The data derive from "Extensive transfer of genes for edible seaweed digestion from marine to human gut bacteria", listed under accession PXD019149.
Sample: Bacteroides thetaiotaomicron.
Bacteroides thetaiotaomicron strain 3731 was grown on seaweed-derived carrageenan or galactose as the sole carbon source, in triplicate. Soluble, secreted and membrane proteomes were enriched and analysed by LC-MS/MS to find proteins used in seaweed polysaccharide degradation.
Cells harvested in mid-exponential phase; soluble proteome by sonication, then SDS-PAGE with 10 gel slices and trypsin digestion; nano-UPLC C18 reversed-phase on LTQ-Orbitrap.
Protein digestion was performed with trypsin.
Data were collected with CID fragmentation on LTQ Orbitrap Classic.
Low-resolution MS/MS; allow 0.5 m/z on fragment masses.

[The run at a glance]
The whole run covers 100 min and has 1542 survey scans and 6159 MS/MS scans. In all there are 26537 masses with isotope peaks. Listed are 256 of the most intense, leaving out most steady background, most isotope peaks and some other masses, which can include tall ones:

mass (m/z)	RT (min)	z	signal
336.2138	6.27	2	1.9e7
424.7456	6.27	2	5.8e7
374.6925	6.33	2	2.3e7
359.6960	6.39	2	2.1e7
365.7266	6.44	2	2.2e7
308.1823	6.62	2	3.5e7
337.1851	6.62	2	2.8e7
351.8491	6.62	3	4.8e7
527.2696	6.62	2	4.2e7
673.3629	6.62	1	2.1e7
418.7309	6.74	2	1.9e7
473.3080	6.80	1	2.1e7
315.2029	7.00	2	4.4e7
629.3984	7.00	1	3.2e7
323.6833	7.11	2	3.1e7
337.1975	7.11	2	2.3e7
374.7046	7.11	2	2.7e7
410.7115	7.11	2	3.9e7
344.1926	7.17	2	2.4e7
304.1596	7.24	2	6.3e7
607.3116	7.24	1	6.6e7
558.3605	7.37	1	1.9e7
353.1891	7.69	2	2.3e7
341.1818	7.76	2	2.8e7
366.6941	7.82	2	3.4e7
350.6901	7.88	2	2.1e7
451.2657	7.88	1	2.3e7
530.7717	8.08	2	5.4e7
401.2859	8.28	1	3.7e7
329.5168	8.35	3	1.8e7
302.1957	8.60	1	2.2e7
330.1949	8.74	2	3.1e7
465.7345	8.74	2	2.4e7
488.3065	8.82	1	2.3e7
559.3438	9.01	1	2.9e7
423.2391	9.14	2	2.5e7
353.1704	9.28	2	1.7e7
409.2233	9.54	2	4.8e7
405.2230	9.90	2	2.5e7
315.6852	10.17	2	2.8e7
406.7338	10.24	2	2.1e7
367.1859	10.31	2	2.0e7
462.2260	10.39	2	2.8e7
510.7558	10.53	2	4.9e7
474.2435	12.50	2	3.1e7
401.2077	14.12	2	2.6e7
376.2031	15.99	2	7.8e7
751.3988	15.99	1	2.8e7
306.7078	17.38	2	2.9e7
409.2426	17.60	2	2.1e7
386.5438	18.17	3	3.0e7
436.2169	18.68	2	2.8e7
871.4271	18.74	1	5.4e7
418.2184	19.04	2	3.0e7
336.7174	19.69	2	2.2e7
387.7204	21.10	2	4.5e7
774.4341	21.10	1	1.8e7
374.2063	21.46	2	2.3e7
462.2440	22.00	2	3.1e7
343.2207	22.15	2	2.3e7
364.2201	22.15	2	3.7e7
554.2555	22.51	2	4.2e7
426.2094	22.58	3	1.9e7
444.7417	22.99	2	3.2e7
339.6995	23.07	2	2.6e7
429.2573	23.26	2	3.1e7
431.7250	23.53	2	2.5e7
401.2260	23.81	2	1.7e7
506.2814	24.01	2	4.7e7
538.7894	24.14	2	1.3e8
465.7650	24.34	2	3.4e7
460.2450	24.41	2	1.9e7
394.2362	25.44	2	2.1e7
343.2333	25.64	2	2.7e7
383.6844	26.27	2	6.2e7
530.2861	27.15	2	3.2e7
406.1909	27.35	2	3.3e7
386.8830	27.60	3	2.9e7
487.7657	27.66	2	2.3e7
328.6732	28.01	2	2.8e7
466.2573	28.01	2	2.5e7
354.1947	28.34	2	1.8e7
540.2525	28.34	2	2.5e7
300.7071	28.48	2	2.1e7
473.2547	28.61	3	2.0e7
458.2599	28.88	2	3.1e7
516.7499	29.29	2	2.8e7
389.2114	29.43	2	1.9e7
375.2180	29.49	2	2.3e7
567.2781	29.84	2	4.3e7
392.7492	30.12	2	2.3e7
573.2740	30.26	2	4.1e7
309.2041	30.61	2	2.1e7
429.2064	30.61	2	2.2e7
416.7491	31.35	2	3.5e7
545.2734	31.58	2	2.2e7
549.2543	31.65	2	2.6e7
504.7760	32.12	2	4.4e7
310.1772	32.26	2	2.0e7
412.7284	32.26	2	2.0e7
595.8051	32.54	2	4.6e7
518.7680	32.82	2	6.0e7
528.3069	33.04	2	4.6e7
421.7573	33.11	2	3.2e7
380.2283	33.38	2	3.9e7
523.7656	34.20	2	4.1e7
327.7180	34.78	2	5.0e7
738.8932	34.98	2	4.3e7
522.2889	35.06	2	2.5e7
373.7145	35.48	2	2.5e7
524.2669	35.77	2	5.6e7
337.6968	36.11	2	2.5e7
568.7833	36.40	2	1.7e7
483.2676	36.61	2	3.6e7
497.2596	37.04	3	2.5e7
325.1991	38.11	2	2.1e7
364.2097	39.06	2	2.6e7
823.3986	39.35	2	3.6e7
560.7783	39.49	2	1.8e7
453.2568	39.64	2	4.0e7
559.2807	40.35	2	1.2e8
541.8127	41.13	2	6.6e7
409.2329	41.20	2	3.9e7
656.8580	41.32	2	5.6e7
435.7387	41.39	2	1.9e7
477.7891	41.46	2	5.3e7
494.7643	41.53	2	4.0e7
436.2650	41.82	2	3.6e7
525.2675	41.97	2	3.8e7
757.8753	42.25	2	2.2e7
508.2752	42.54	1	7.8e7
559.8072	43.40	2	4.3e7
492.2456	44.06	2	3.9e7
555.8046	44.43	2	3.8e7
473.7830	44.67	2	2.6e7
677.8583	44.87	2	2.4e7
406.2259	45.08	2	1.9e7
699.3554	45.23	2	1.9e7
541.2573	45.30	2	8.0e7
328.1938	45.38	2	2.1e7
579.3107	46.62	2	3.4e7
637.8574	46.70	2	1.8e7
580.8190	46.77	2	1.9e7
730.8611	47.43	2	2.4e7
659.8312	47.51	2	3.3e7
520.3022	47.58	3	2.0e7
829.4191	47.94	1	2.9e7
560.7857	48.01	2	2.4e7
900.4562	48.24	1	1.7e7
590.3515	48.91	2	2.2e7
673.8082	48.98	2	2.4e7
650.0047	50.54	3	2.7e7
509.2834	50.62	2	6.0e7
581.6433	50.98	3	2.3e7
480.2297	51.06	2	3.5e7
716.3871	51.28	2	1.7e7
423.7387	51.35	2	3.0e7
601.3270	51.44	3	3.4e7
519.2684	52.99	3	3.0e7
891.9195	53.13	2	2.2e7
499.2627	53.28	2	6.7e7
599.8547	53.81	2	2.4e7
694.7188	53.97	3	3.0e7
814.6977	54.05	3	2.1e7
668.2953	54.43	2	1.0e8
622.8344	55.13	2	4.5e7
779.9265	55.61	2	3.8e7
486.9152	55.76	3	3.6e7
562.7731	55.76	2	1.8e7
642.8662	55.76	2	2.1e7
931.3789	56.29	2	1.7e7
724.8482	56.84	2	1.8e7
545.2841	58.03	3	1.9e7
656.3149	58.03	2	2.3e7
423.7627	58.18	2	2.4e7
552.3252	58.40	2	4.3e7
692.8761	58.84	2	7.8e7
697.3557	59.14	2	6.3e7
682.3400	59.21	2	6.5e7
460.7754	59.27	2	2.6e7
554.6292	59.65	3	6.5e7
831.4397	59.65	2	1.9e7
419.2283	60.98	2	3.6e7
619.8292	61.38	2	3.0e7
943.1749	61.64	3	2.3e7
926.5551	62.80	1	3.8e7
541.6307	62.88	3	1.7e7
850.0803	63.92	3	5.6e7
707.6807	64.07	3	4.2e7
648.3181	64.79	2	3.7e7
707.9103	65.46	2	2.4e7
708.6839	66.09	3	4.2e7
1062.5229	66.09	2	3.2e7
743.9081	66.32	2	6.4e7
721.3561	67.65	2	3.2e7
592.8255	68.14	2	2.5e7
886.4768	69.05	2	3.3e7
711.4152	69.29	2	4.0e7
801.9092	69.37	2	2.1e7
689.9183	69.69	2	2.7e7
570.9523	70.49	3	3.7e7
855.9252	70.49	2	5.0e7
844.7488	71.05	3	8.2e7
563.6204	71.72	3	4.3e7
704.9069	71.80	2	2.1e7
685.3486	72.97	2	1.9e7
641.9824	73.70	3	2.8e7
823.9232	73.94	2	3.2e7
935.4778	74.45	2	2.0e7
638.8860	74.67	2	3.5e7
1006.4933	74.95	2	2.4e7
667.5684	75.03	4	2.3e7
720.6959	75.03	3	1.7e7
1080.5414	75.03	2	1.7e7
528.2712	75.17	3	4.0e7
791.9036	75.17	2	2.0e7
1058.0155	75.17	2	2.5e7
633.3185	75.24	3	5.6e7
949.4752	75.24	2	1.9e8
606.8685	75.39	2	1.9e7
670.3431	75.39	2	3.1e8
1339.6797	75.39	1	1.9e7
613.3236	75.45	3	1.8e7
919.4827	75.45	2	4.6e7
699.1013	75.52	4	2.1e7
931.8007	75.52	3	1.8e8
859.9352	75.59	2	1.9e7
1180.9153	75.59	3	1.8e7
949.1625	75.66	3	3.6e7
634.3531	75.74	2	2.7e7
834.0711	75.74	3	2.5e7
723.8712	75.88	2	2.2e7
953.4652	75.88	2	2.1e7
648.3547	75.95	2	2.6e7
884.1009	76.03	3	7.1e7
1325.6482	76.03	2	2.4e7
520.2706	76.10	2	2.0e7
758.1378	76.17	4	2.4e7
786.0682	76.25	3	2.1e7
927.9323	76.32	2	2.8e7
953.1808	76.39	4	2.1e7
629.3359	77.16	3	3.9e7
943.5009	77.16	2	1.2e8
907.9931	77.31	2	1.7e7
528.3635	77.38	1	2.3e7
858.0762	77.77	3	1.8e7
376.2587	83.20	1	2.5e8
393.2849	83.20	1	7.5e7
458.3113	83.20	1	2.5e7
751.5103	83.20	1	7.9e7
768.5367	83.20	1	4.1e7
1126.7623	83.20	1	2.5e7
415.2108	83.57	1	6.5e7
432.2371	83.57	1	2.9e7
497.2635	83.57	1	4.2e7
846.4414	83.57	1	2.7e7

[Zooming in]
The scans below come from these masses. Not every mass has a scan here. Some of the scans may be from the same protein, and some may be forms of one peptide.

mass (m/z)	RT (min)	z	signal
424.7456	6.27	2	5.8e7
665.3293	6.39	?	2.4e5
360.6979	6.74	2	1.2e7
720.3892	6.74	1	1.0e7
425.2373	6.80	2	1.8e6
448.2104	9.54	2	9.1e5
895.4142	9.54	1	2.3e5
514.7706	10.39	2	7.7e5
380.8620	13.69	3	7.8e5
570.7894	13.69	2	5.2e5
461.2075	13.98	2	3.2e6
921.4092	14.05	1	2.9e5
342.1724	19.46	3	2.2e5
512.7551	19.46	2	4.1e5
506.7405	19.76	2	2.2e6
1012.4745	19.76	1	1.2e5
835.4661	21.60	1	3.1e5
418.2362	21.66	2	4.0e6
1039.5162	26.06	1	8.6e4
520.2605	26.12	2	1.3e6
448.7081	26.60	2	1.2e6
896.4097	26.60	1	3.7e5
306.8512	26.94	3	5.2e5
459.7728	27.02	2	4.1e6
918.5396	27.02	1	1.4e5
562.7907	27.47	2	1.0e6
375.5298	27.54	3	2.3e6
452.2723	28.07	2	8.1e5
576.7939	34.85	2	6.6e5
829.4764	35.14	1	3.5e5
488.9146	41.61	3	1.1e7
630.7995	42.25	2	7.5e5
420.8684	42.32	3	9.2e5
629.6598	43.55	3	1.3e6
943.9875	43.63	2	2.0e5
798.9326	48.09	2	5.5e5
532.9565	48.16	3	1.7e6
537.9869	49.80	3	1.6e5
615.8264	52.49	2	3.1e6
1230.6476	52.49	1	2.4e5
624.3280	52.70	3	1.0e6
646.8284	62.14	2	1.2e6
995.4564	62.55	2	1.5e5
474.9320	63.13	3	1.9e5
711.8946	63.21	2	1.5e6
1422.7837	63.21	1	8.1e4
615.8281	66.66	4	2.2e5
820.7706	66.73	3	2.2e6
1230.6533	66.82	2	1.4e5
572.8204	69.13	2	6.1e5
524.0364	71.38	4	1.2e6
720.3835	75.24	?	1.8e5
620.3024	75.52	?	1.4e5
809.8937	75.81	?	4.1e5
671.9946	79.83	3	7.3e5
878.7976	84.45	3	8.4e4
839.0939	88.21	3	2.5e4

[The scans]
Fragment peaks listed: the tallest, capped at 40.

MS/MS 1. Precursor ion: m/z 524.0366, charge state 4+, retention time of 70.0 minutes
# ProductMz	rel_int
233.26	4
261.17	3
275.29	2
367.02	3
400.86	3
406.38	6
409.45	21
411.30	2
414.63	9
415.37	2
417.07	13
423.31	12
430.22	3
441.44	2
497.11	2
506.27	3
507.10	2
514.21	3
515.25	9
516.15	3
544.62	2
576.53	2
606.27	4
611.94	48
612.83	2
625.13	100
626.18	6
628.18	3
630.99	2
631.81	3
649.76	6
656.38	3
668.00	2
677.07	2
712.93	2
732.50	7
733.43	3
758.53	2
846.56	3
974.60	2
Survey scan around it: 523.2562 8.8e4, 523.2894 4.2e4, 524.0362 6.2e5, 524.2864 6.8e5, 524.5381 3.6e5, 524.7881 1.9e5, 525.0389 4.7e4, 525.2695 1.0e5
Sequence: FIDKNNLPFTLIADTDKK 90%
Annotation: y2 = 275.29; y5 = 606.27; y10²⁺ = 576.53; y11²⁺ = 625.13; y11³⁺ = 417.07; y16³⁺ = 611.94; b2 = 261.17; b6 = 732.50; b7²⁺ = 423.31; a2 = 233.26; b6 iso1 = 733.43

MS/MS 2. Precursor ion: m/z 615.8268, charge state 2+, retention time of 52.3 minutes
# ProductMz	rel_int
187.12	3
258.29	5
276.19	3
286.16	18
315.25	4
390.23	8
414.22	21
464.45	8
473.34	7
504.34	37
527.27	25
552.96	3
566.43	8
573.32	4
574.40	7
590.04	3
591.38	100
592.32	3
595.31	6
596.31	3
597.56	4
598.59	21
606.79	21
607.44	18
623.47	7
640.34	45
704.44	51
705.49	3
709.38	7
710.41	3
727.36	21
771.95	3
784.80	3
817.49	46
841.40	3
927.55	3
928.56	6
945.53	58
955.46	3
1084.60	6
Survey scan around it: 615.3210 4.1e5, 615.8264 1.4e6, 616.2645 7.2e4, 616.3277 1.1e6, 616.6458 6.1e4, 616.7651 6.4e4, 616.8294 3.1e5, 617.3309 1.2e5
Sequence: VWQLLSNNEK 99%
Annotation: y2 = 276.19; y3 = 390.23; y4 = 504.34; y5 = 591.38; y6 = 704.44; y7 = 817.49; y8 = 945.53; y8²⁺ = 473.34; y9²⁺ = 566.43; b2 = 286.16; b3 = 414.22; b4 = 527.27; b5 = 640.34; b6 = 727.36; b7 = 841.40; b8 = 955.46; b9 = 1084.60; y5-H2O = 573.32; y5-NH3 = 574.40; y8-NH3 = 928.56; y8-H2O²⁺ = 464.45; b5-NH3 = 623.47; b6-H2O = 709.38; precursor-H2O²⁺ = 606.79; y5 iso1 = 592.32; y6 iso1 = 705.49

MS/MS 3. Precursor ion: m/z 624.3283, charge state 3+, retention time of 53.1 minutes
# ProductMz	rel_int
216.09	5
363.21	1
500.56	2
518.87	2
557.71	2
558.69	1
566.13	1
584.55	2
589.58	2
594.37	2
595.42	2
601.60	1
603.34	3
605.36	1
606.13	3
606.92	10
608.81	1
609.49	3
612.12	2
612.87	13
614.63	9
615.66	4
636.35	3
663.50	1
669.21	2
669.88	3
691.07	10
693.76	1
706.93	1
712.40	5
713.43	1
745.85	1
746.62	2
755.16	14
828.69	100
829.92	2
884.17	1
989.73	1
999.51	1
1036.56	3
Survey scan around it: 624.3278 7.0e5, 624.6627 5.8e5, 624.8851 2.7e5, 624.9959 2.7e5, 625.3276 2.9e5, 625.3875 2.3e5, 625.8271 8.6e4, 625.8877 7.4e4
Sequence: SQFQYSSTMQVPVLKK 90%
Annotation: y5 = 584.55; y11²⁺ = 609.49; y12²⁺ = 691.07; y13²⁺ = 755.16; y14²⁺ = 828.69; b2 = 216.09; b5-H2O = 636.35

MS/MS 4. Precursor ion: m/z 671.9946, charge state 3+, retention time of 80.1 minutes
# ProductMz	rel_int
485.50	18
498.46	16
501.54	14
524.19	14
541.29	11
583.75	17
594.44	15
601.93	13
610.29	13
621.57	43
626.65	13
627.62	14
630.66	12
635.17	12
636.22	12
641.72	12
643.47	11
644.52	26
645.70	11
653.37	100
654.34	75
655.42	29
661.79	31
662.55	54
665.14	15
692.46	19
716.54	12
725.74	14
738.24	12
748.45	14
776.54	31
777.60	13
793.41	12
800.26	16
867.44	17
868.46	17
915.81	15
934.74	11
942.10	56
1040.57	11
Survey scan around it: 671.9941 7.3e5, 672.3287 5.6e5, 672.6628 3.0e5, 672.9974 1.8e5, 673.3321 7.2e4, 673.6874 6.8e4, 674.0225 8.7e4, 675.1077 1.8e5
Sequence: not identified

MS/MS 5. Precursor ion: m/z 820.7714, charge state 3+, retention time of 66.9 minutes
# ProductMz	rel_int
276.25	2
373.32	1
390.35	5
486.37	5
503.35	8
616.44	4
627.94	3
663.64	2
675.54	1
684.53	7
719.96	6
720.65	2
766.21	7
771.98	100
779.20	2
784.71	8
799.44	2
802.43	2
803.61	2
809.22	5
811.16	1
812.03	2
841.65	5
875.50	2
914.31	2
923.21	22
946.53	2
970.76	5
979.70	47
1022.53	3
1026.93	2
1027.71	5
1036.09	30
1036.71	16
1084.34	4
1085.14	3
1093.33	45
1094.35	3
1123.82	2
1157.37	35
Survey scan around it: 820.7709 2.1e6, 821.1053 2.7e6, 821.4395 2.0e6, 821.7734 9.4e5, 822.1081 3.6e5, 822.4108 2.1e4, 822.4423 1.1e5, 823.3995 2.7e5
Sequence: LLNADKQEITGALAENYILNKE 90%
Annotation: y2 = 276.25; y4 = 503.35; y5 = 616.44; y8 = 1022.53; b12²⁺ = 627.94; b13²⁺ = 684.53; b14²⁺ = 719.96; b15²⁺ = 784.71; b16²⁺ = 841.65; b17²⁺ = 923.21; b18²⁺ = 979.70; b19²⁺ = 1036.09; b20²⁺ = 1093.33; b21²⁺ = 1157.37; b21³⁺ = 771.98; y4-NH3 = 486.37; b18-H2O²⁺ = 970.76

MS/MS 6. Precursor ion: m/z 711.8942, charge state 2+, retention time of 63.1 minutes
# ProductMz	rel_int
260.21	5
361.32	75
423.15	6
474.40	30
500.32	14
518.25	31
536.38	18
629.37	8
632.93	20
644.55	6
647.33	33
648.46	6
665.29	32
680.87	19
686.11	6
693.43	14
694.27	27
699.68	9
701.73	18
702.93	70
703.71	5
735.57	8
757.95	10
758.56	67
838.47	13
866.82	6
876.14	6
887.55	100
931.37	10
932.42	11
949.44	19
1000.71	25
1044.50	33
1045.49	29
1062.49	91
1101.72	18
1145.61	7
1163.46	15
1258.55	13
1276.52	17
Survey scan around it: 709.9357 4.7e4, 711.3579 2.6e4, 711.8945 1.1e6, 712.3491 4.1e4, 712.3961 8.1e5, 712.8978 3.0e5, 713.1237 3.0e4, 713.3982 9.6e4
Sequence: GTYTLEGNILTLK 99%
Annotation: y2 = 260.21; y3 = 361.32; y4 = 474.40; y7 = 758.56; y8 = 887.55; y9 = 1000.71; y10 = 1101.72; y11²⁺ = 632.93; b4 = 423.15; b5 = 536.38; b6 = 665.29; b9 = 949.44; b10 = 1062.49; b5-H2O = 518.25; b6-H2O = 647.33; b9-NH3 = 932.42; b10-H2O = 1044.50; b11-H2O = 1145.61; precursor-H2O²⁺ = 702.93; b6-H2O iso1 = 648.46

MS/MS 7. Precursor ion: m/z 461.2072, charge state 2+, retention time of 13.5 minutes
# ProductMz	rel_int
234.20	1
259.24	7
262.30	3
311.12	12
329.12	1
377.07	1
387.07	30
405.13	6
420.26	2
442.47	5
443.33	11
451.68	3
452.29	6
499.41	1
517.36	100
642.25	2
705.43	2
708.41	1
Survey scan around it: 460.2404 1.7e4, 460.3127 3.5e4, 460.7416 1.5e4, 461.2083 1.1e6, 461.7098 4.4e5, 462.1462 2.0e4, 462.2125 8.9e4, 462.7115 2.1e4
Sequence: ESGMPGTSR 99%
Annotation: y2 = 262.30; y4 = 420.26; y5 = 517.36; y5²⁺ = 259.24; y7 = 705.43; b4 = 405.13; precursor-H2O²⁺ = 452.29

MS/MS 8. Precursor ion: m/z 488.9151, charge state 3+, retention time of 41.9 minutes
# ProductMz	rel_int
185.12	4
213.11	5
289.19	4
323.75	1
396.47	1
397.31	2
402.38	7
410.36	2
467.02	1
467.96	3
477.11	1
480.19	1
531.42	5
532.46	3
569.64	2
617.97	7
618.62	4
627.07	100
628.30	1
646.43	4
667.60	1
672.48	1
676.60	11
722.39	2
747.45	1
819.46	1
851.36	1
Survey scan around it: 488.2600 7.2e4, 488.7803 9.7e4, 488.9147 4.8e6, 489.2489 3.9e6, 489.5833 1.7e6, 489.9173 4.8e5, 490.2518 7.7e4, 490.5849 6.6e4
Sequence: unidentified

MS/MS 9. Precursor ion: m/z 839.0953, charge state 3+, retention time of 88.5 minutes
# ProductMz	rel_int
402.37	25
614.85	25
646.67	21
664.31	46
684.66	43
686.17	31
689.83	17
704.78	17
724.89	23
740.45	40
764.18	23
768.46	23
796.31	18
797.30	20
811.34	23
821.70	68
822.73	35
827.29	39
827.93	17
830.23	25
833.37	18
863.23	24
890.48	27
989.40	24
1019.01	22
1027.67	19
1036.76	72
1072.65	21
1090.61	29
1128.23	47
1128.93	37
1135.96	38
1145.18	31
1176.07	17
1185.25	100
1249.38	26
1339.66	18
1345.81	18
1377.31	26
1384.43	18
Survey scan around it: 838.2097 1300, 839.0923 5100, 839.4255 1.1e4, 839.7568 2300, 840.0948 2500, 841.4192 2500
Sequence: ILGMNITFVTSAETDEEGYALLK 90%
Annotation: y6 = 664.31; y14²⁺ = 764.18; y21²⁺ = 1145.18; b8 = 890.48; b9 = 989.40; b10 = 1090.61; b13²⁺ = 689.83; b15²⁺ = 797.30; b19²⁺ = 1036.76; b21²⁺ = 1128.23; b22²⁺ = 1185.25; b19-H2O²⁺ = 1027.67; b22-H2O²⁺ = 1176.07; precursor-H2O³⁺ = 833.37

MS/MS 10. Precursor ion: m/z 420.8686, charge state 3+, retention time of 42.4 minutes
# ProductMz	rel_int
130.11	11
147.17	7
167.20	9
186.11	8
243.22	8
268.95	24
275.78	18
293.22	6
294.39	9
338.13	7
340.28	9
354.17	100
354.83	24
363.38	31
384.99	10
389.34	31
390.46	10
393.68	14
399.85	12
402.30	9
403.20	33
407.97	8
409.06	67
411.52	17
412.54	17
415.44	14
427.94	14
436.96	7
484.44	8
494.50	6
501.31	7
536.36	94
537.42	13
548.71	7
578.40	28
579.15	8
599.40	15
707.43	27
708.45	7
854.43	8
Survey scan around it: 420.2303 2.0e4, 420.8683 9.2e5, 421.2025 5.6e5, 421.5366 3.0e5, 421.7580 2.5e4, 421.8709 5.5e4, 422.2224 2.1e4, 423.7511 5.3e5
Sequence: ERM(ox)YEFLEK 95%
Annotation: y1 = 147.17; y3 = 389.34; y4 = 536.36; y4²⁺ = 268.95; b5²⁺ = 363.38; b6²⁺ = 436.96; y1-NH3 = 130.11; b5-H2O²⁺ = 354.17; b6-H2O = 854.43; b6-H2O²⁺ = 427.94; b7-H2O²⁺ = 484.44; b8-H2O²⁺ = 548.71; y3 iso1 = 390.46; y4 iso1 = 537.42

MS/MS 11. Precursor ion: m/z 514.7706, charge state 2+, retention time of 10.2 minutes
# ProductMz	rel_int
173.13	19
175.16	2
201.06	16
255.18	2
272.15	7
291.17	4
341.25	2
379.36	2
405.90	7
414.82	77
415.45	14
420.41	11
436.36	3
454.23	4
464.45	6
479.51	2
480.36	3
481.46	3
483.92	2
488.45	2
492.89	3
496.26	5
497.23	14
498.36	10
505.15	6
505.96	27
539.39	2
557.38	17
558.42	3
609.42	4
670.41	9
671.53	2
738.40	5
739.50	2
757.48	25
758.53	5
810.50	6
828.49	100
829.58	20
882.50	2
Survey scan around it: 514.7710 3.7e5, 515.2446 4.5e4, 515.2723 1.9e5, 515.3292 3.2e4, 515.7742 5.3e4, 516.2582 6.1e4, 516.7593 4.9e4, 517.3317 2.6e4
Sequence: TVASLHEGSK 99%
Annotation: y3 = 291.17; y4 = 420.41; y5 = 557.38; y6 = 670.41; y7 = 757.48; y7²⁺ = 379.36; y8 = 828.49; y8²⁺ = 414.82; y9²⁺ = 464.45; b2 = 201.06; b3 = 272.15; b6 = 609.42; b7 = 738.40; b9 = 882.50; y5-H2O = 539.39; y8-H2O = 810.50; b3-NH3 = 255.18; b4-H2O = 341.25; b5-H2O = 454.23; a2 = 173.13; precursor-H2O²⁺ = 505.96; y5 iso1 = 558.42; y6 iso1 = 671.53; y7 iso1 = 758.53; y8 iso1 = 829.58

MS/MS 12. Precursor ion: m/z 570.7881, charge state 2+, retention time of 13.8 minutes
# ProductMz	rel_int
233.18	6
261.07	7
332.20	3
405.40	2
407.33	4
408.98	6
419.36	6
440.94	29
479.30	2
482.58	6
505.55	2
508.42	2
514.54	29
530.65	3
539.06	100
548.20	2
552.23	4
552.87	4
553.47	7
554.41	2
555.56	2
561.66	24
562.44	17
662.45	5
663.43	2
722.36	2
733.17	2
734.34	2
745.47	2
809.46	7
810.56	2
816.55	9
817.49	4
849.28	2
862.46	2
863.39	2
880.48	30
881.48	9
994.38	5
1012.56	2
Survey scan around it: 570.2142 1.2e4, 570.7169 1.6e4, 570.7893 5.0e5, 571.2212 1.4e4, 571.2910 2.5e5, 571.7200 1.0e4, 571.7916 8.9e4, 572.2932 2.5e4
Sequence: IFAM(ox)NESGKK 99%
Annotation: y4 = 419.36; y6 = 662.45; y8 = 880.48; y8²⁺ = 440.94; y9²⁺ = 514.54; b2 = 261.07; b4 = 479.30; b6 = 722.36; b9 = 994.38; y8-H2O = 862.46; a2 = 233.18; precursor-H2O²⁺ = 561.66; y6 iso1 = 663.43; y8 iso1 = 881.48

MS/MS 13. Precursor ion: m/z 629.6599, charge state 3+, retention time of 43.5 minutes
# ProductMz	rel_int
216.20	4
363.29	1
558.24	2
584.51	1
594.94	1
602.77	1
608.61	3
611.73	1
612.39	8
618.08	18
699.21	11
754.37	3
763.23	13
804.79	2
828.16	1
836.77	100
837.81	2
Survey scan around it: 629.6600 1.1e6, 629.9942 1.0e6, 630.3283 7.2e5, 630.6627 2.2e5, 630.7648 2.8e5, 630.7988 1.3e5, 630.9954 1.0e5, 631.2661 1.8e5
Compared with scan 3, this peptide measures about 15.99 Da heavier. Recurring here: scan 3's b2 and y5. Moved by the same mass, divided by the ion's charge: scan 3's y12²⁺ to 699.21, y13²⁺ to 763.23, y14²⁺ to 836.77.
Sequence: SQFQYSSTM(ox)QVPVLKK 90%
Annotation: y5 = 584.51; y12²⁺ = 699.21; y13²⁺ = 763.23; y14²⁺ = 836.77; b2 = 216.20; y11-H2O²⁺ = 608.61

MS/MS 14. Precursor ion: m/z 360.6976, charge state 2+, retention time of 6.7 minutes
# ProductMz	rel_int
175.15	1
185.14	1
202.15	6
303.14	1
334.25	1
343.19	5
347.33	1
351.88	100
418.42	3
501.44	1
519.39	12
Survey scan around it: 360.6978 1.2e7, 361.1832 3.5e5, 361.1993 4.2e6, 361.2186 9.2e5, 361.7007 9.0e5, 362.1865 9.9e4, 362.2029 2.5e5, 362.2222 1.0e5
Sequence: SNTASLK 95%
Annotation: y3 = 347.33; y4 = 418.42; y5 = 519.39; b2 = 202.15; b3 = 303.14; b2-NH3 = 185.14; precursor-H2O²⁺ = 351.88

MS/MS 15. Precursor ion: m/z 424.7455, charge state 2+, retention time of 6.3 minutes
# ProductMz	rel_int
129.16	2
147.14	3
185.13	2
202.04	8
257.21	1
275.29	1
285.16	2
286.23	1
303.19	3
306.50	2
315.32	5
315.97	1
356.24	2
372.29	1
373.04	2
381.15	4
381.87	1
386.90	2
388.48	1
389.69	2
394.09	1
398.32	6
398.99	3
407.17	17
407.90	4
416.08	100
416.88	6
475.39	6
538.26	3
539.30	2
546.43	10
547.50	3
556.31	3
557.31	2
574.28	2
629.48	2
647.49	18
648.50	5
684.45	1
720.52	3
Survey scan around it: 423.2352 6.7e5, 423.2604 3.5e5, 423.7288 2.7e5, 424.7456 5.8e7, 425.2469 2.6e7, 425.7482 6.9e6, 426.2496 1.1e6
Compared with scan 14, this peptide measures about 128.10 Da heavier. Recurring here: scan 14's b2 and b3. Moved by the same mass: scan 14's y3 to 475.39 (y4 here), y4 to 546.43 (y5 here), y5 to 647.49 (y6 here).
Sequence: SNTASLKK 99%
Annotation: y1 = 147.14; y4 = 475.39; y5 = 546.43; y6 = 647.49; b2 = 202.04; b3 = 303.19; b2-NH3 = 185.13; b3-H2O = 285.16; b4-H2O = 356.24; b6-H2O = 556.31; precursor-H2O²⁺ = 416.08; y5 iso1 = 547.50; y6 iso1 = 648.50

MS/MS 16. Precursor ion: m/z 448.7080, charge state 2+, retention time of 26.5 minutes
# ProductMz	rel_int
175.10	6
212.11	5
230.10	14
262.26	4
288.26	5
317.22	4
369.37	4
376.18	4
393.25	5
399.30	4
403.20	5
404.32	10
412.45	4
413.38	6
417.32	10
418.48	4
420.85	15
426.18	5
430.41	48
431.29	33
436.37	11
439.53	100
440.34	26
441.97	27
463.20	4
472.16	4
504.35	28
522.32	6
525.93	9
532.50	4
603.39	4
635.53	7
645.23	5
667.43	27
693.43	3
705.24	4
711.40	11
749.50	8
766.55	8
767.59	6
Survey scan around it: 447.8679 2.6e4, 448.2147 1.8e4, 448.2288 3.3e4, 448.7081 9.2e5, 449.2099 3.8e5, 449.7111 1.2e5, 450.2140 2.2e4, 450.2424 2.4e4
Sequence: DNYSELR 98%
Annotation: y1 = 175.10; y2 = 288.26; y3 = 417.32; y4 = 504.35; y5 = 667.43; b2 = 230.10; b3 = 393.25; y3-H2O = 399.30; b2-H2O = 212.11; b3-NH3 = 376.18; b4-NH3 = 463.20; b6-NH3 = 705.24; precursor-H2O²⁺ = 439.53

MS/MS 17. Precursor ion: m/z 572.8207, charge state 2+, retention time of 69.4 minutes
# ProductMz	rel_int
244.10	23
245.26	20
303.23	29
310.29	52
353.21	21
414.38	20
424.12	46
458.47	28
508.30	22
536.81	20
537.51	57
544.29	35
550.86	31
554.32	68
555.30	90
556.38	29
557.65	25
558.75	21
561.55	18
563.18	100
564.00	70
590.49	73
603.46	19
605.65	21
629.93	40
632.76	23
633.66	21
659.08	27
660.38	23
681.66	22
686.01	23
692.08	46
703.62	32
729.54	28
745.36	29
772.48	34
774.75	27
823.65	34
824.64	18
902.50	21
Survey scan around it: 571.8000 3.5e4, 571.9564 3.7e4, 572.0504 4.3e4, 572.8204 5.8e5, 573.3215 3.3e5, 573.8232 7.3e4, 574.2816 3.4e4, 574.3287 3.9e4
Sequence: ELGAALGWLSK 99%
Annotation: y5 = 590.49; y6 = 703.62; y7 = 774.75; y9 = 902.50; b6 = 555.30; b4-H2O = 353.21; b6-H2O = 537.51; a5 or y8-H2O²⁺ = 414.38; b6 iso1 = 556.38

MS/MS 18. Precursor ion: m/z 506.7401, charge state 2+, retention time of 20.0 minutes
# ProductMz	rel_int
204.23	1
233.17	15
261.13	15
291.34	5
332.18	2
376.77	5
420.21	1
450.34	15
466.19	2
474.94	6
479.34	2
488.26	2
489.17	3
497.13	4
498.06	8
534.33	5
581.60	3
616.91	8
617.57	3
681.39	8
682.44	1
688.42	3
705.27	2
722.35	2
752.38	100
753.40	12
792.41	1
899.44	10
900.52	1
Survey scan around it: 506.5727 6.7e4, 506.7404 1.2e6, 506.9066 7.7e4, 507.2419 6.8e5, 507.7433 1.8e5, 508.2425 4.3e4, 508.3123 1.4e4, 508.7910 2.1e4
Compared with scan 12, the neutral mass is about 128.10 Da lighter. Recurring here: that scan's b2, b4 and b6. Shifted by that mass, divided by the ion's charge: that scan's y4 to 291.34 (y3 here), y6 to 534.33 (y5 here), y8 to 752.38 (y7 here), y8²⁺ to 376.77 (y7²⁺ here), y9²⁺ to 450.34 (y8²⁺ here).
Sequence: IFAM(ox)NESGK 99%
Annotation: y2 = 204.23; y3 = 291.34; y5 = 534.33; y6 = 681.39; y7 = 752.38; y7²⁺ = 376.77; y8 = 899.44; y8²⁺ = 450.34; b2 = 261.13; b4 = 479.34; b6 = 722.35; b6-NH3 = 705.27; b7-NH3 = 792.41; a2 = 233.17; y6 iso1 = 682.44; y7 iso1 = 753.40; y8 iso1 = 900.52

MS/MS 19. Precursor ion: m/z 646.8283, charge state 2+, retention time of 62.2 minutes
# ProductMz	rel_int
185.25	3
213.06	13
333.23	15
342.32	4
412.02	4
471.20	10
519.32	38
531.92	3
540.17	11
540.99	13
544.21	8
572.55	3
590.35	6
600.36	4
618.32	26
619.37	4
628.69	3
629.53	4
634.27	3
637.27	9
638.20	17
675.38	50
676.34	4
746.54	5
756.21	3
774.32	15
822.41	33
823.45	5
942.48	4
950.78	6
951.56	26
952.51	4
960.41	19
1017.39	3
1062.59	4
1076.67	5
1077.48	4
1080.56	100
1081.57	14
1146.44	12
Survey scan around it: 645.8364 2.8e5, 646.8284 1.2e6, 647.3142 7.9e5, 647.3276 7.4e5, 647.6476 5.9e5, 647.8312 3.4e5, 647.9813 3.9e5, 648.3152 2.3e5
Sequence: LVEEFGVWGEK 99%
Annotation: y3 = 333.23; y4 = 519.32; y6 = 675.38; y7 = 822.41; y8 = 951.56; y9 = 1080.56; y9²⁺ = 540.99; b2 = 213.06; b3 = 342.32; b4 = 471.20; b7 = 774.32; b8 = 960.41; b9 = 1017.39; b10 = 1146.44; y9-H2O = 1062.59; y9-H2O²⁺ = 531.92; b8-H2O = 942.48; a2 = 185.25; y5 or b5 = 618.32; y6 iso1 = 676.34; y7 iso1 = 823.45; y8 iso1 = 952.51; y9 iso1 = 1081.57

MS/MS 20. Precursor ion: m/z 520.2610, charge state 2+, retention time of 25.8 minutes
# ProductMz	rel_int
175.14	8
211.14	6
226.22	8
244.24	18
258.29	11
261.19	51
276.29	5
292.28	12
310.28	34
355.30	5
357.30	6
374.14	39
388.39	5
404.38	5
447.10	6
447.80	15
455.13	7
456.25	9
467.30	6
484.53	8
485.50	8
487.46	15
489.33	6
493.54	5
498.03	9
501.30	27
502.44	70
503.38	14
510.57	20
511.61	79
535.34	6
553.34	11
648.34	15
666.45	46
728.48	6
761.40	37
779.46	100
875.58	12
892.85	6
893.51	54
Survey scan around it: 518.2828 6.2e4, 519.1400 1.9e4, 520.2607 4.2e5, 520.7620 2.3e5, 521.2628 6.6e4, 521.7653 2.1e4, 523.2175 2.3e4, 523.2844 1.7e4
Sequence: EHASQILNQ 99%
Annotation: y2 = 261.19; y3 = 374.14; y4 = 487.46; b5 = 553.34; b6 = 666.45; b7 = 779.46; b8 = 893.51; y2-NH3 = 244.24; y3-NH3 = 357.30; b5-H2O = 535.34; b6-H2O = 648.34; b7-H2O = 761.40; b8-H2O = 875.58; a3 = 310.28; precursor-H2O²⁺ = 511.61

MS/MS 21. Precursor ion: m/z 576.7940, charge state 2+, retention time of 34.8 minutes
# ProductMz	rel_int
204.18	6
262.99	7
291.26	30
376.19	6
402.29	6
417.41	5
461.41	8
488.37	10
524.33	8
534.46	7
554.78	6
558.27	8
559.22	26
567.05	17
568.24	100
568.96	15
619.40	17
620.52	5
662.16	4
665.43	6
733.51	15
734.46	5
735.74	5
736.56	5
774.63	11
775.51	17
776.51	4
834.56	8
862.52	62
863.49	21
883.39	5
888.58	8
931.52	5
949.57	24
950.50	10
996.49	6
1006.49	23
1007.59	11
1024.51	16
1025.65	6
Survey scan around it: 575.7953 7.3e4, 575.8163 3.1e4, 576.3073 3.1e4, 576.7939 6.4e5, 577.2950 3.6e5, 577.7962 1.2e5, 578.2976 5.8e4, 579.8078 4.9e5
Compared with scan 18, this peptide measures about 140.11 Da heavier. Shared peaks include scan 18's y2, y3 and y5. Shifted by that mass: that scan's b4 to 619.40 (b5 here), b6 to 862.52 (b7 here).
Sequence: RIFAMNESGK 99%
Annotation: y2 = 204.18; y3 = 291.26; y5 = 534.46; y6 = 665.43; y7 = 736.56; y8 = 883.39; y9 = 996.49; b3 = 417.41; b4 = 488.37; b5 = 619.40; b6 = 733.51; b7 = 862.52; b8 = 949.57; b9 = 1006.49; y4-H2O = 402.29; b8-H2O = 931.52; a7 = 834.56; precursor-H2O²⁺ = 568.24; b5 iso1 = 620.52; b6 iso1 = 734.46; b7 iso1 = 863.49; b8 iso1 = 950.50; b9 iso1 = 1007.59

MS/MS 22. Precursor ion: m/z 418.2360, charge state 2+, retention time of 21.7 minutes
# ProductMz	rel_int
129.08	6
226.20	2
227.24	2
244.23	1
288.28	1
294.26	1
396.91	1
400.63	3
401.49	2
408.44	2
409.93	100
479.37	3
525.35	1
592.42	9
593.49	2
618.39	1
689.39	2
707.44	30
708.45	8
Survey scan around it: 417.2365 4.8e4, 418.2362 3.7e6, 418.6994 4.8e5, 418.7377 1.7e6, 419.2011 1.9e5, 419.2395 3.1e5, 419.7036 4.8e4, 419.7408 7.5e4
Sequence: KDIANFK 99%
Annotation: y2 = 294.26; y3 = 408.44; y4 = 479.37; y5 = 592.42; y6 = 707.44; b2 = 244.23; y1-H2O = 129.08; b2-H2O = 226.20; b5-NH3 = 525.35; y5 iso1 = 593.49; y6 iso1 = 708.45

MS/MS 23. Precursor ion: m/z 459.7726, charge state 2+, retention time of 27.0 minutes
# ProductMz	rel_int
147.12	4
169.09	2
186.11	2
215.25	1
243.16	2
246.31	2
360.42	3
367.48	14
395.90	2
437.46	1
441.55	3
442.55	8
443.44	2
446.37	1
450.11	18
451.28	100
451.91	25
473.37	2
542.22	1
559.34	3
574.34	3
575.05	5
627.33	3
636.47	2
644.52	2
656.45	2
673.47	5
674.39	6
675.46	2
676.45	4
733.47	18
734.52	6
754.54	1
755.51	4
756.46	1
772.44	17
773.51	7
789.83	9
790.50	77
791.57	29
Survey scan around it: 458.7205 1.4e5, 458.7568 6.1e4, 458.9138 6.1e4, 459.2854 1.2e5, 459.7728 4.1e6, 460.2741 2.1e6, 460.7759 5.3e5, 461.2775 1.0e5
Sequence: KGPYINVK 99%
Annotation: y1 = 147.12; y3 = 360.42; y5 = 636.47; y6 = 733.47; y6²⁺ = 367.48; y7 = 790.50; b5 = 559.34; b6 = 673.47; b7 = 772.44; b2-NH3 = 169.09; b6-NH3 = 656.45; b7-NH3 = 755.51; y6 iso1 = 734.52; b7-NH3 iso1 = 756.46; y7 iso1 = 791.57

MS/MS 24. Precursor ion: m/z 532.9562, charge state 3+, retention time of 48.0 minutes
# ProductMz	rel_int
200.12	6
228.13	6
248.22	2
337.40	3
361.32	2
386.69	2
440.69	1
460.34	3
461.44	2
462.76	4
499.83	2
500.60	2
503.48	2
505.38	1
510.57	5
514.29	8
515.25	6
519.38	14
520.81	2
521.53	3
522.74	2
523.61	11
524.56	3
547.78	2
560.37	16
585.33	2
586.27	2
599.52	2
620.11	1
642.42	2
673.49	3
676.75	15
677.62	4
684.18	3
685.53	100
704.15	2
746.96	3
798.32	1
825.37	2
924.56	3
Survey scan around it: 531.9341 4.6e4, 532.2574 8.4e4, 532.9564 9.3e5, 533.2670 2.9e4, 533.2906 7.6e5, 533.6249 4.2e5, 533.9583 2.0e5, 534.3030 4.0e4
Sequence: NIGDKAPEVLGINEK 90%
Annotation: y4 = 503.48; y5 = 560.37; y6 = 673.49; y6²⁺ = 337.40; y9²⁺ = 499.83; y13²⁺ = 685.53; b2 = 228.13; b9 = 924.56; b9²⁺ = 462.76; b10²⁺ = 519.38; a2 = 200.12; y13-H2O²⁺ or y13-NH3²⁺ = 676.75

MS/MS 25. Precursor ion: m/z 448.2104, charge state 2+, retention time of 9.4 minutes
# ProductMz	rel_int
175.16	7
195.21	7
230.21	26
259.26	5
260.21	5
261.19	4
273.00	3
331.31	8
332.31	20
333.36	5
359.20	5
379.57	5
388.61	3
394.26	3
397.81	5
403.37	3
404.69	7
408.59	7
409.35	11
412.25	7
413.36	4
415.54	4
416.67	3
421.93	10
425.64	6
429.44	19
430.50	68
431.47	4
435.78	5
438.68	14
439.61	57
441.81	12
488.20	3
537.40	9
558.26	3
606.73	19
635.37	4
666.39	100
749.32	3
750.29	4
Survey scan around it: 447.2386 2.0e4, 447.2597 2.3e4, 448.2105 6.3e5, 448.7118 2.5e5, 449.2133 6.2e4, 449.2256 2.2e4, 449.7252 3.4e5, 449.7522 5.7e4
Sequence: TQEEFNK 90%
Annotation: y2 = 261.19; y4 = 537.40; y5 = 666.39; y6²⁺ = 397.81; b2 = 230.21; b3 = 359.20; b4 = 488.20; b5 = 635.37; b6 = 749.32; a3 = 331.31; precursor-H2O²⁺ = 439.61

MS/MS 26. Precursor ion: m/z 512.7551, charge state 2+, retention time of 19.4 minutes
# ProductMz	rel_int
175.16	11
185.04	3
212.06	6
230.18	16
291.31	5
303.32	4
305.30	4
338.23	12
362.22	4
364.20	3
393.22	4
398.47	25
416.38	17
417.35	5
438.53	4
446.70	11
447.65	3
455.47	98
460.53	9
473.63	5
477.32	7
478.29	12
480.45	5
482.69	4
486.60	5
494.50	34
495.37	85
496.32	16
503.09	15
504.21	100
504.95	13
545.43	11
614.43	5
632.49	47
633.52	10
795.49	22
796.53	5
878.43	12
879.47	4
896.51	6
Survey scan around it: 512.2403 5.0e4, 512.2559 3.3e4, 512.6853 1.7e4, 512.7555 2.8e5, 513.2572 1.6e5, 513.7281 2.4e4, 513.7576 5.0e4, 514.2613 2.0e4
Relative to scan 16, this peptide measures about 128.09 Da heavier. Shared peaks include that scan's b2 and b3. Shifted by that mass: scan 16's y1 to 303.32 (y2 here), y2 to 416.38 (y3 here), y3 to 545.43 (y4 here), y4 to 632.49 (y5 here), y5 to 795.49 (y6 here).
Sequence: DNYSELRK 99%
Annotation: y2 = 303.32; y3 = 416.38; y4 = 545.43; y5 = 632.49; y6 = 795.49; y6²⁺ = 398.47; y7²⁺ = 455.47; b2 = 230.18; b3 = 393.22; b7 = 878.43; y5-H2O = 614.43; b2-H2O = 212.06; precursor-H2O²⁺ = 504.21; y3 iso1 = 417.35; y5 iso1 = 633.52; y6 iso1 = 796.53; b7 iso1 = 879.47

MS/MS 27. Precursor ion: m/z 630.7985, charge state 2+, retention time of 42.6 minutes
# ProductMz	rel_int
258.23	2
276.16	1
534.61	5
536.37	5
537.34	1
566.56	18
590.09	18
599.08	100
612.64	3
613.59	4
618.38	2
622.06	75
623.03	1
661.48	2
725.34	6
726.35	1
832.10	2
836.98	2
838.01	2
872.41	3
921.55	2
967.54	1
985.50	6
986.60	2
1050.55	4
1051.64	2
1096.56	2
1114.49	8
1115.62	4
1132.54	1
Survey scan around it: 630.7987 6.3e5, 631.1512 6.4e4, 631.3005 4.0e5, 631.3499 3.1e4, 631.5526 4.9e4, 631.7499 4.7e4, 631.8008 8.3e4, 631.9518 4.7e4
Sequence: ERM(ox)YEFLEK 99%
Annotation: y2 = 276.16; y4 = 536.37; y8²⁺ = 566.56; b5 = 725.34; b6 = 872.41; b7 = 985.50; b8 = 1114.49; b8-H2O = 1096.56; precursor-H2O²⁺ = 622.06; y4 iso1 = 537.34; b5 iso1 = 726.35; b7 iso1 = 986.60; b8 iso1 = 1115.62

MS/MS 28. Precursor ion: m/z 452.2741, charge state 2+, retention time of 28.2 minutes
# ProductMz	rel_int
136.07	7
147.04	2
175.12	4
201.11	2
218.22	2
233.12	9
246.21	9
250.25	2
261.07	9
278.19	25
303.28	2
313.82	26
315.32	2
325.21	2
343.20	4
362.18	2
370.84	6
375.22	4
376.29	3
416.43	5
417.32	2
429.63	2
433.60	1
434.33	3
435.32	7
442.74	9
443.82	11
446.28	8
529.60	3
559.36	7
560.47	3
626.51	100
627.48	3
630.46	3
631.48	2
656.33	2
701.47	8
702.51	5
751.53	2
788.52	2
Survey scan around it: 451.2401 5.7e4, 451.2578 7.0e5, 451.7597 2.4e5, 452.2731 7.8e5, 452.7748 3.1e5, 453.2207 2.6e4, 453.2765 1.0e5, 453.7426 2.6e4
Sequence: YNPILKR 99%
Annotation: y1 = 175.12; y2 = 303.28; y3 = 416.43; y5 = 626.51; y5²⁺ = 313.82; y6²⁺ = 370.84; b2 = 278.19; b3 = 375.22; b2-NH3 = 261.07; a6 = 701.47; y5 iso1 = 627.48

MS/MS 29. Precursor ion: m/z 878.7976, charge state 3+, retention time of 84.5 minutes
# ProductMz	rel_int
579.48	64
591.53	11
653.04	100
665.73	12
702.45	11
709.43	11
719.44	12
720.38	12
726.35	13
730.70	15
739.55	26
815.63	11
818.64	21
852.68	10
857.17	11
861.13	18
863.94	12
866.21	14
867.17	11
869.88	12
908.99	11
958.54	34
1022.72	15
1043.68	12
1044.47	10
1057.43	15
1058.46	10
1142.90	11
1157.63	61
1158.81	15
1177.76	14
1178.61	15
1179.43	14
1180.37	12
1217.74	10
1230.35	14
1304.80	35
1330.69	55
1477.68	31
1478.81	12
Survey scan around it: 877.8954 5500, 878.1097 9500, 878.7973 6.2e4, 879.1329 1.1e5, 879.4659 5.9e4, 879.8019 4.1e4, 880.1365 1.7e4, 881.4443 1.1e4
Sequence: GNYTLGIQEQIIFPEINIDSITR 90%
Annotation: y5 = 591.53; y7 = 818.64; y10 = 1157.63; y10²⁺ = 579.48; y11 = 1304.80; y11²⁺ = 653.04; y12²⁺ = 709.43; y16²⁺ = 958.54; y18²⁺ = 1043.68; b7 = 719.44; b11 = 1217.74; b12 = 1330.69; b13 = 1477.68; b13²⁺ = 739.55; b15²⁺ = 852.68; b16²⁺ = 908.99; b18²⁺ = 1022.72; b7-NH3 = 702.45; b13-H2O²⁺ = 730.70; y10 iso1 = 1158.81; b13 iso1 = 1478.81

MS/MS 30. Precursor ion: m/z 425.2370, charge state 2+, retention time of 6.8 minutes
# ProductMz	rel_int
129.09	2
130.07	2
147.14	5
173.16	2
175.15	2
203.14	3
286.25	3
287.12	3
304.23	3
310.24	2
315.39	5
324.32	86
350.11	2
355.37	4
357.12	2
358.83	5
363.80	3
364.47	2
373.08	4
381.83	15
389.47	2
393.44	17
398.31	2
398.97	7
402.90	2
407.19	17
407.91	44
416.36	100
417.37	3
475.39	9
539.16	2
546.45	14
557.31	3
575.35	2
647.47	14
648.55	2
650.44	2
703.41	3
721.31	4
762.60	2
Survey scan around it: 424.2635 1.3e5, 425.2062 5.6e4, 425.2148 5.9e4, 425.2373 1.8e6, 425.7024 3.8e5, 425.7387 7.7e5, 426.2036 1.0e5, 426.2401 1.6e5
Relative to scan 15, this peptide measures about 0.98 Da heavier. Shared peaks include that scan's y1, y4, y5 and y6.
Sequence: SN(deam)TASLKK 99%
Annotation: y1 = 147.14; y4 = 475.39; y5 = 546.45; y6 = 647.47; y6²⁺ = 324.32; y7 = 762.60; y7²⁺ = 381.83; b2 = 203.14; b3 = 304.23; b6 = 575.35; b7 = 703.41; y1-H2O = 129.09; b3-H2O = 286.25; b3-NH3 = 287.12; b6-H2O = 557.31; a2 = 175.15; precursor-H2O²⁺ = 416.36; y6 iso1 = 648.55

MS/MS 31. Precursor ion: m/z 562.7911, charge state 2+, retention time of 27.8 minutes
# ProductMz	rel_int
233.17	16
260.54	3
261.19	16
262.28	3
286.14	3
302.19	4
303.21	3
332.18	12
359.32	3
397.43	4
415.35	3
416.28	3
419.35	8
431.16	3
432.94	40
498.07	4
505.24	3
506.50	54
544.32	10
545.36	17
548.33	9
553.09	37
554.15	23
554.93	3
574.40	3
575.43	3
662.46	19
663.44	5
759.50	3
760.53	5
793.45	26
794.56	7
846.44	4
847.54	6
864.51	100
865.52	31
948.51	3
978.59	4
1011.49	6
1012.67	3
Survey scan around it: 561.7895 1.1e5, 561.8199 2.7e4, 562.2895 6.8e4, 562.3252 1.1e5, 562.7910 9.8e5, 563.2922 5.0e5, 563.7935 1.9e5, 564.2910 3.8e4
Against scan 12, the neutral mass is about 15.99 Da lighter. Shared peaks include scan 12's b2, y4 and y6. Moved by the same mass, divided by the ion's charge: that scan's b9 to 978.59, y8 to 864.51, y8²⁺ to 432.94, y9²⁺ to 506.50.
Sequence: IFAMNESGKK 99%
Annotation: y4 = 419.35; y5 = 548.33; y6 = 662.46; y8 = 864.51; y8²⁺ = 432.94; y9 = 1011.49; y9²⁺ = 506.50; b2 = 261.19; b9 = 978.59; y8-H2O = 846.44; y8-NH3 = 847.54; a2 = 233.17; b3 or y3 = 332.18; y7 or b7 = 793.45; y6 iso1 = 663.44; y8 iso1 = 865.52; y9 iso1 = 1012.67

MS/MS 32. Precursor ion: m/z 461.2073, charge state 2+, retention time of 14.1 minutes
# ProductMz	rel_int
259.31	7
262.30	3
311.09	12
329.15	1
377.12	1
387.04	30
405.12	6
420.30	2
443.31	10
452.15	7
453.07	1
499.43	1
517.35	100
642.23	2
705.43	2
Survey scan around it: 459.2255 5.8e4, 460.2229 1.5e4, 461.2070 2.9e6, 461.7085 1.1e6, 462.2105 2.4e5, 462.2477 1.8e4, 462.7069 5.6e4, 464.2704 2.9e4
Same precursor as scan 7. The peaks in common include scan 7's b4, y2, y4, y5, y5²⁺ and y7.
Sequence: ESGMPGTSR 99%
Annotation: y2 = 262.30; y4 = 420.30; y5 = 517.35; y5²⁺ = 259.31; y7 = 705.43; b4 = 405.12; precursor-H2O²⁺ = 452.15

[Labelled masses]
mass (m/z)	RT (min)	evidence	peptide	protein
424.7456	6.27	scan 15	SNTASLKK	rplE
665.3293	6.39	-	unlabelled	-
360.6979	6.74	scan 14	SNTASLK	rplE
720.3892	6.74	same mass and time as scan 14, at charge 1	SNTASLK	rplE
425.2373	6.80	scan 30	SN(deam)TASLKK	rplE
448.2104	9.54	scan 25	TQEEFNK	-
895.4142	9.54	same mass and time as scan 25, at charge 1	TQEEFNK	-
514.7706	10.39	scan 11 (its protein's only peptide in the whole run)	TVASLHEGSK	DUF4295 domain-containing protein (A0A0P0F0J7) (rests on one peptide)
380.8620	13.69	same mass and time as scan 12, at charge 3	IFAM(ox)NESGKK	rpsS
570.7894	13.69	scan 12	IFAM(ox)NESGKK	rpsS
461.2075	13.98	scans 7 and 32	ESGMPGTSR	rpmG
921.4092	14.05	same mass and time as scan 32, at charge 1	ESGMPGTSR	rpmG
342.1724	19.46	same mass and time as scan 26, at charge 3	DNYSELRK	bcp
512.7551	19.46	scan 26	DNYSELRK	bcp
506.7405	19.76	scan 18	IFAM(ox)NESGK	rpsS
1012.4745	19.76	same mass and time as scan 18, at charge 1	IFAM(ox)NESGK	rpsS
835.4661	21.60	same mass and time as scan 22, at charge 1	KDIANFK	rplE
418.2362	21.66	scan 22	KDIANFK	rplE
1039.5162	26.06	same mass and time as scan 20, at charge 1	EHASQILNQ	bcp
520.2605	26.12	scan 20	EHASQILNQ	bcp
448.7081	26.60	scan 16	DNYSELR	bcp
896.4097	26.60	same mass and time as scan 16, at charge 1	DNYSELR	bcp
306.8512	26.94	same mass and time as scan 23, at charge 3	KGPYINVK	rpsS
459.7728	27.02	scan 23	KGPYINVK	rpsS
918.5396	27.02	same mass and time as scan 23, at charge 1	KGPYINVK	rpsS
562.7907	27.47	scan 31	IFAMNESGKK	rpsS
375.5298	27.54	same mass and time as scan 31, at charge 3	IFAMNESGKK	rpsS
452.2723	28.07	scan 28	YNPILKR	rpmG
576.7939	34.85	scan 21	RIFAMNESGK	rpsS
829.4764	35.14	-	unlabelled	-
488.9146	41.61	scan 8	unlabelled	-
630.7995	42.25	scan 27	ERM(ox)YEFLEK	rplE
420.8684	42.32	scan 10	ERM(ox)YEFLEK	rplE
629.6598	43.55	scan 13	SQFQYSSTM(ox)QVPVLKK	rplE
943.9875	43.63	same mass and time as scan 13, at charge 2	SQFQYSSTM(ox)QVPVLKK	rplE
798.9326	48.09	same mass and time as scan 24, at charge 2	NIGDKAPEVLGINEK	bcp
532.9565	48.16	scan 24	NIGDKAPEVLGINEK	bcp
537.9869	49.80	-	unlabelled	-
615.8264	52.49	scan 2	VWQLLSNNEK	Winged helix-turn-helix domain-containing protein (A0A0P0EP62)
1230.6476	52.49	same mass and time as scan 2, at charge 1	VWQLLSNNEK	Winged helix-turn-helix domain-containing protein (A0A0P0EP62)
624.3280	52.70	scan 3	SQFQYSSTMQVPVLKK	rplE
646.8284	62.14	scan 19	LVEEFGVWGEK	bcp
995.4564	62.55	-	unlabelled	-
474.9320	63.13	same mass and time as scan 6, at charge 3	GTYTLEGNILTLK	Copper resistance protein NlpE (A0A6I0SDJ7)
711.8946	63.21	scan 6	GTYTLEGNILTLK	Copper resistance protein NlpE (A0A6I0SDJ7)
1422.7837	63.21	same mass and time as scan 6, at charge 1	GTYTLEGNILTLK	Copper resistance protein NlpE (A0A6I0SDJ7)
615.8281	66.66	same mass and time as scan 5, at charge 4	LLNADKQEITGALAENYILNKE	Copper resistance protein NlpE (A0A6I0SDJ7)
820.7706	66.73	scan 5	LLNADKQEITGALAENYILNKE	Copper resistance protein NlpE (A0A6I0SDJ7)
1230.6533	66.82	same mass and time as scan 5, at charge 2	LLNADKQEITGALAENYILNKE	Copper resistance protein NlpE (A0A6I0SDJ7)
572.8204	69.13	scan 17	ELGAALGWLSK	Winged helix-turn-helix domain-containing protein (A0A0P0EP62)
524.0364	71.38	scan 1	FIDKNNLPFTLIADTDKK	bcp
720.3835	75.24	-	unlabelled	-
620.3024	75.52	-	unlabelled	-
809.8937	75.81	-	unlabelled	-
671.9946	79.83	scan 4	unlabelled	-
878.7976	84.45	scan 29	GNYTLGIQEQIIFPEINIDSITR	rplE
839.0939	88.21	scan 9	ILGMNITFVTSAETDEEGYALLK	rplE

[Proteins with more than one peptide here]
- Scans 1, 16, 19, 20, 24 and 26: 6 peptides of thioredoxin-dependent peroxiredoxin (bcp, A0A0N7IAH4). These scans cover residues 3-17, 53-60, 79-107 and 143-151 of its 151 residues.
- Scans 2 and 17: 2 peptides of Winged helix-turn-helix domain-containing protein (GAN91_21120, A0A0P0EP62). These scans cover residues 13-22 and 38-48 of its 72 residues.
- Scans 3, 9, 10, 13, 14, 15, 22, 27, 29 and 30: 7 peptides of Large ribosomal subunit protein uL5 (rplE, Q8A488). These scans cover residues 2-9, 21-36, 75-81, 97-105 and 128-173 of its 185 residues.
- Scans 5 and 6: 2 peptides of Copper resistance protein NlpE (GAN59_02680, A0A6I0SDJ7). These scans cover residues 93-105 and 123-144 of its 144 residues.
- Scans 7, 28 and 32: 2 peptides of Large ribosomal subunit protein bL33 (rpmG, Q8A9A0). These scans cover residues 21-29 and 48-54 of its 62 residues.
- Scans 12, 18, 21, 23 and 31: 4 peptides of Small ribosomal subunit protein uS19 (rpsS, Q8A480). These scans cover residues 7-14 and 18-28 of its 89 residues.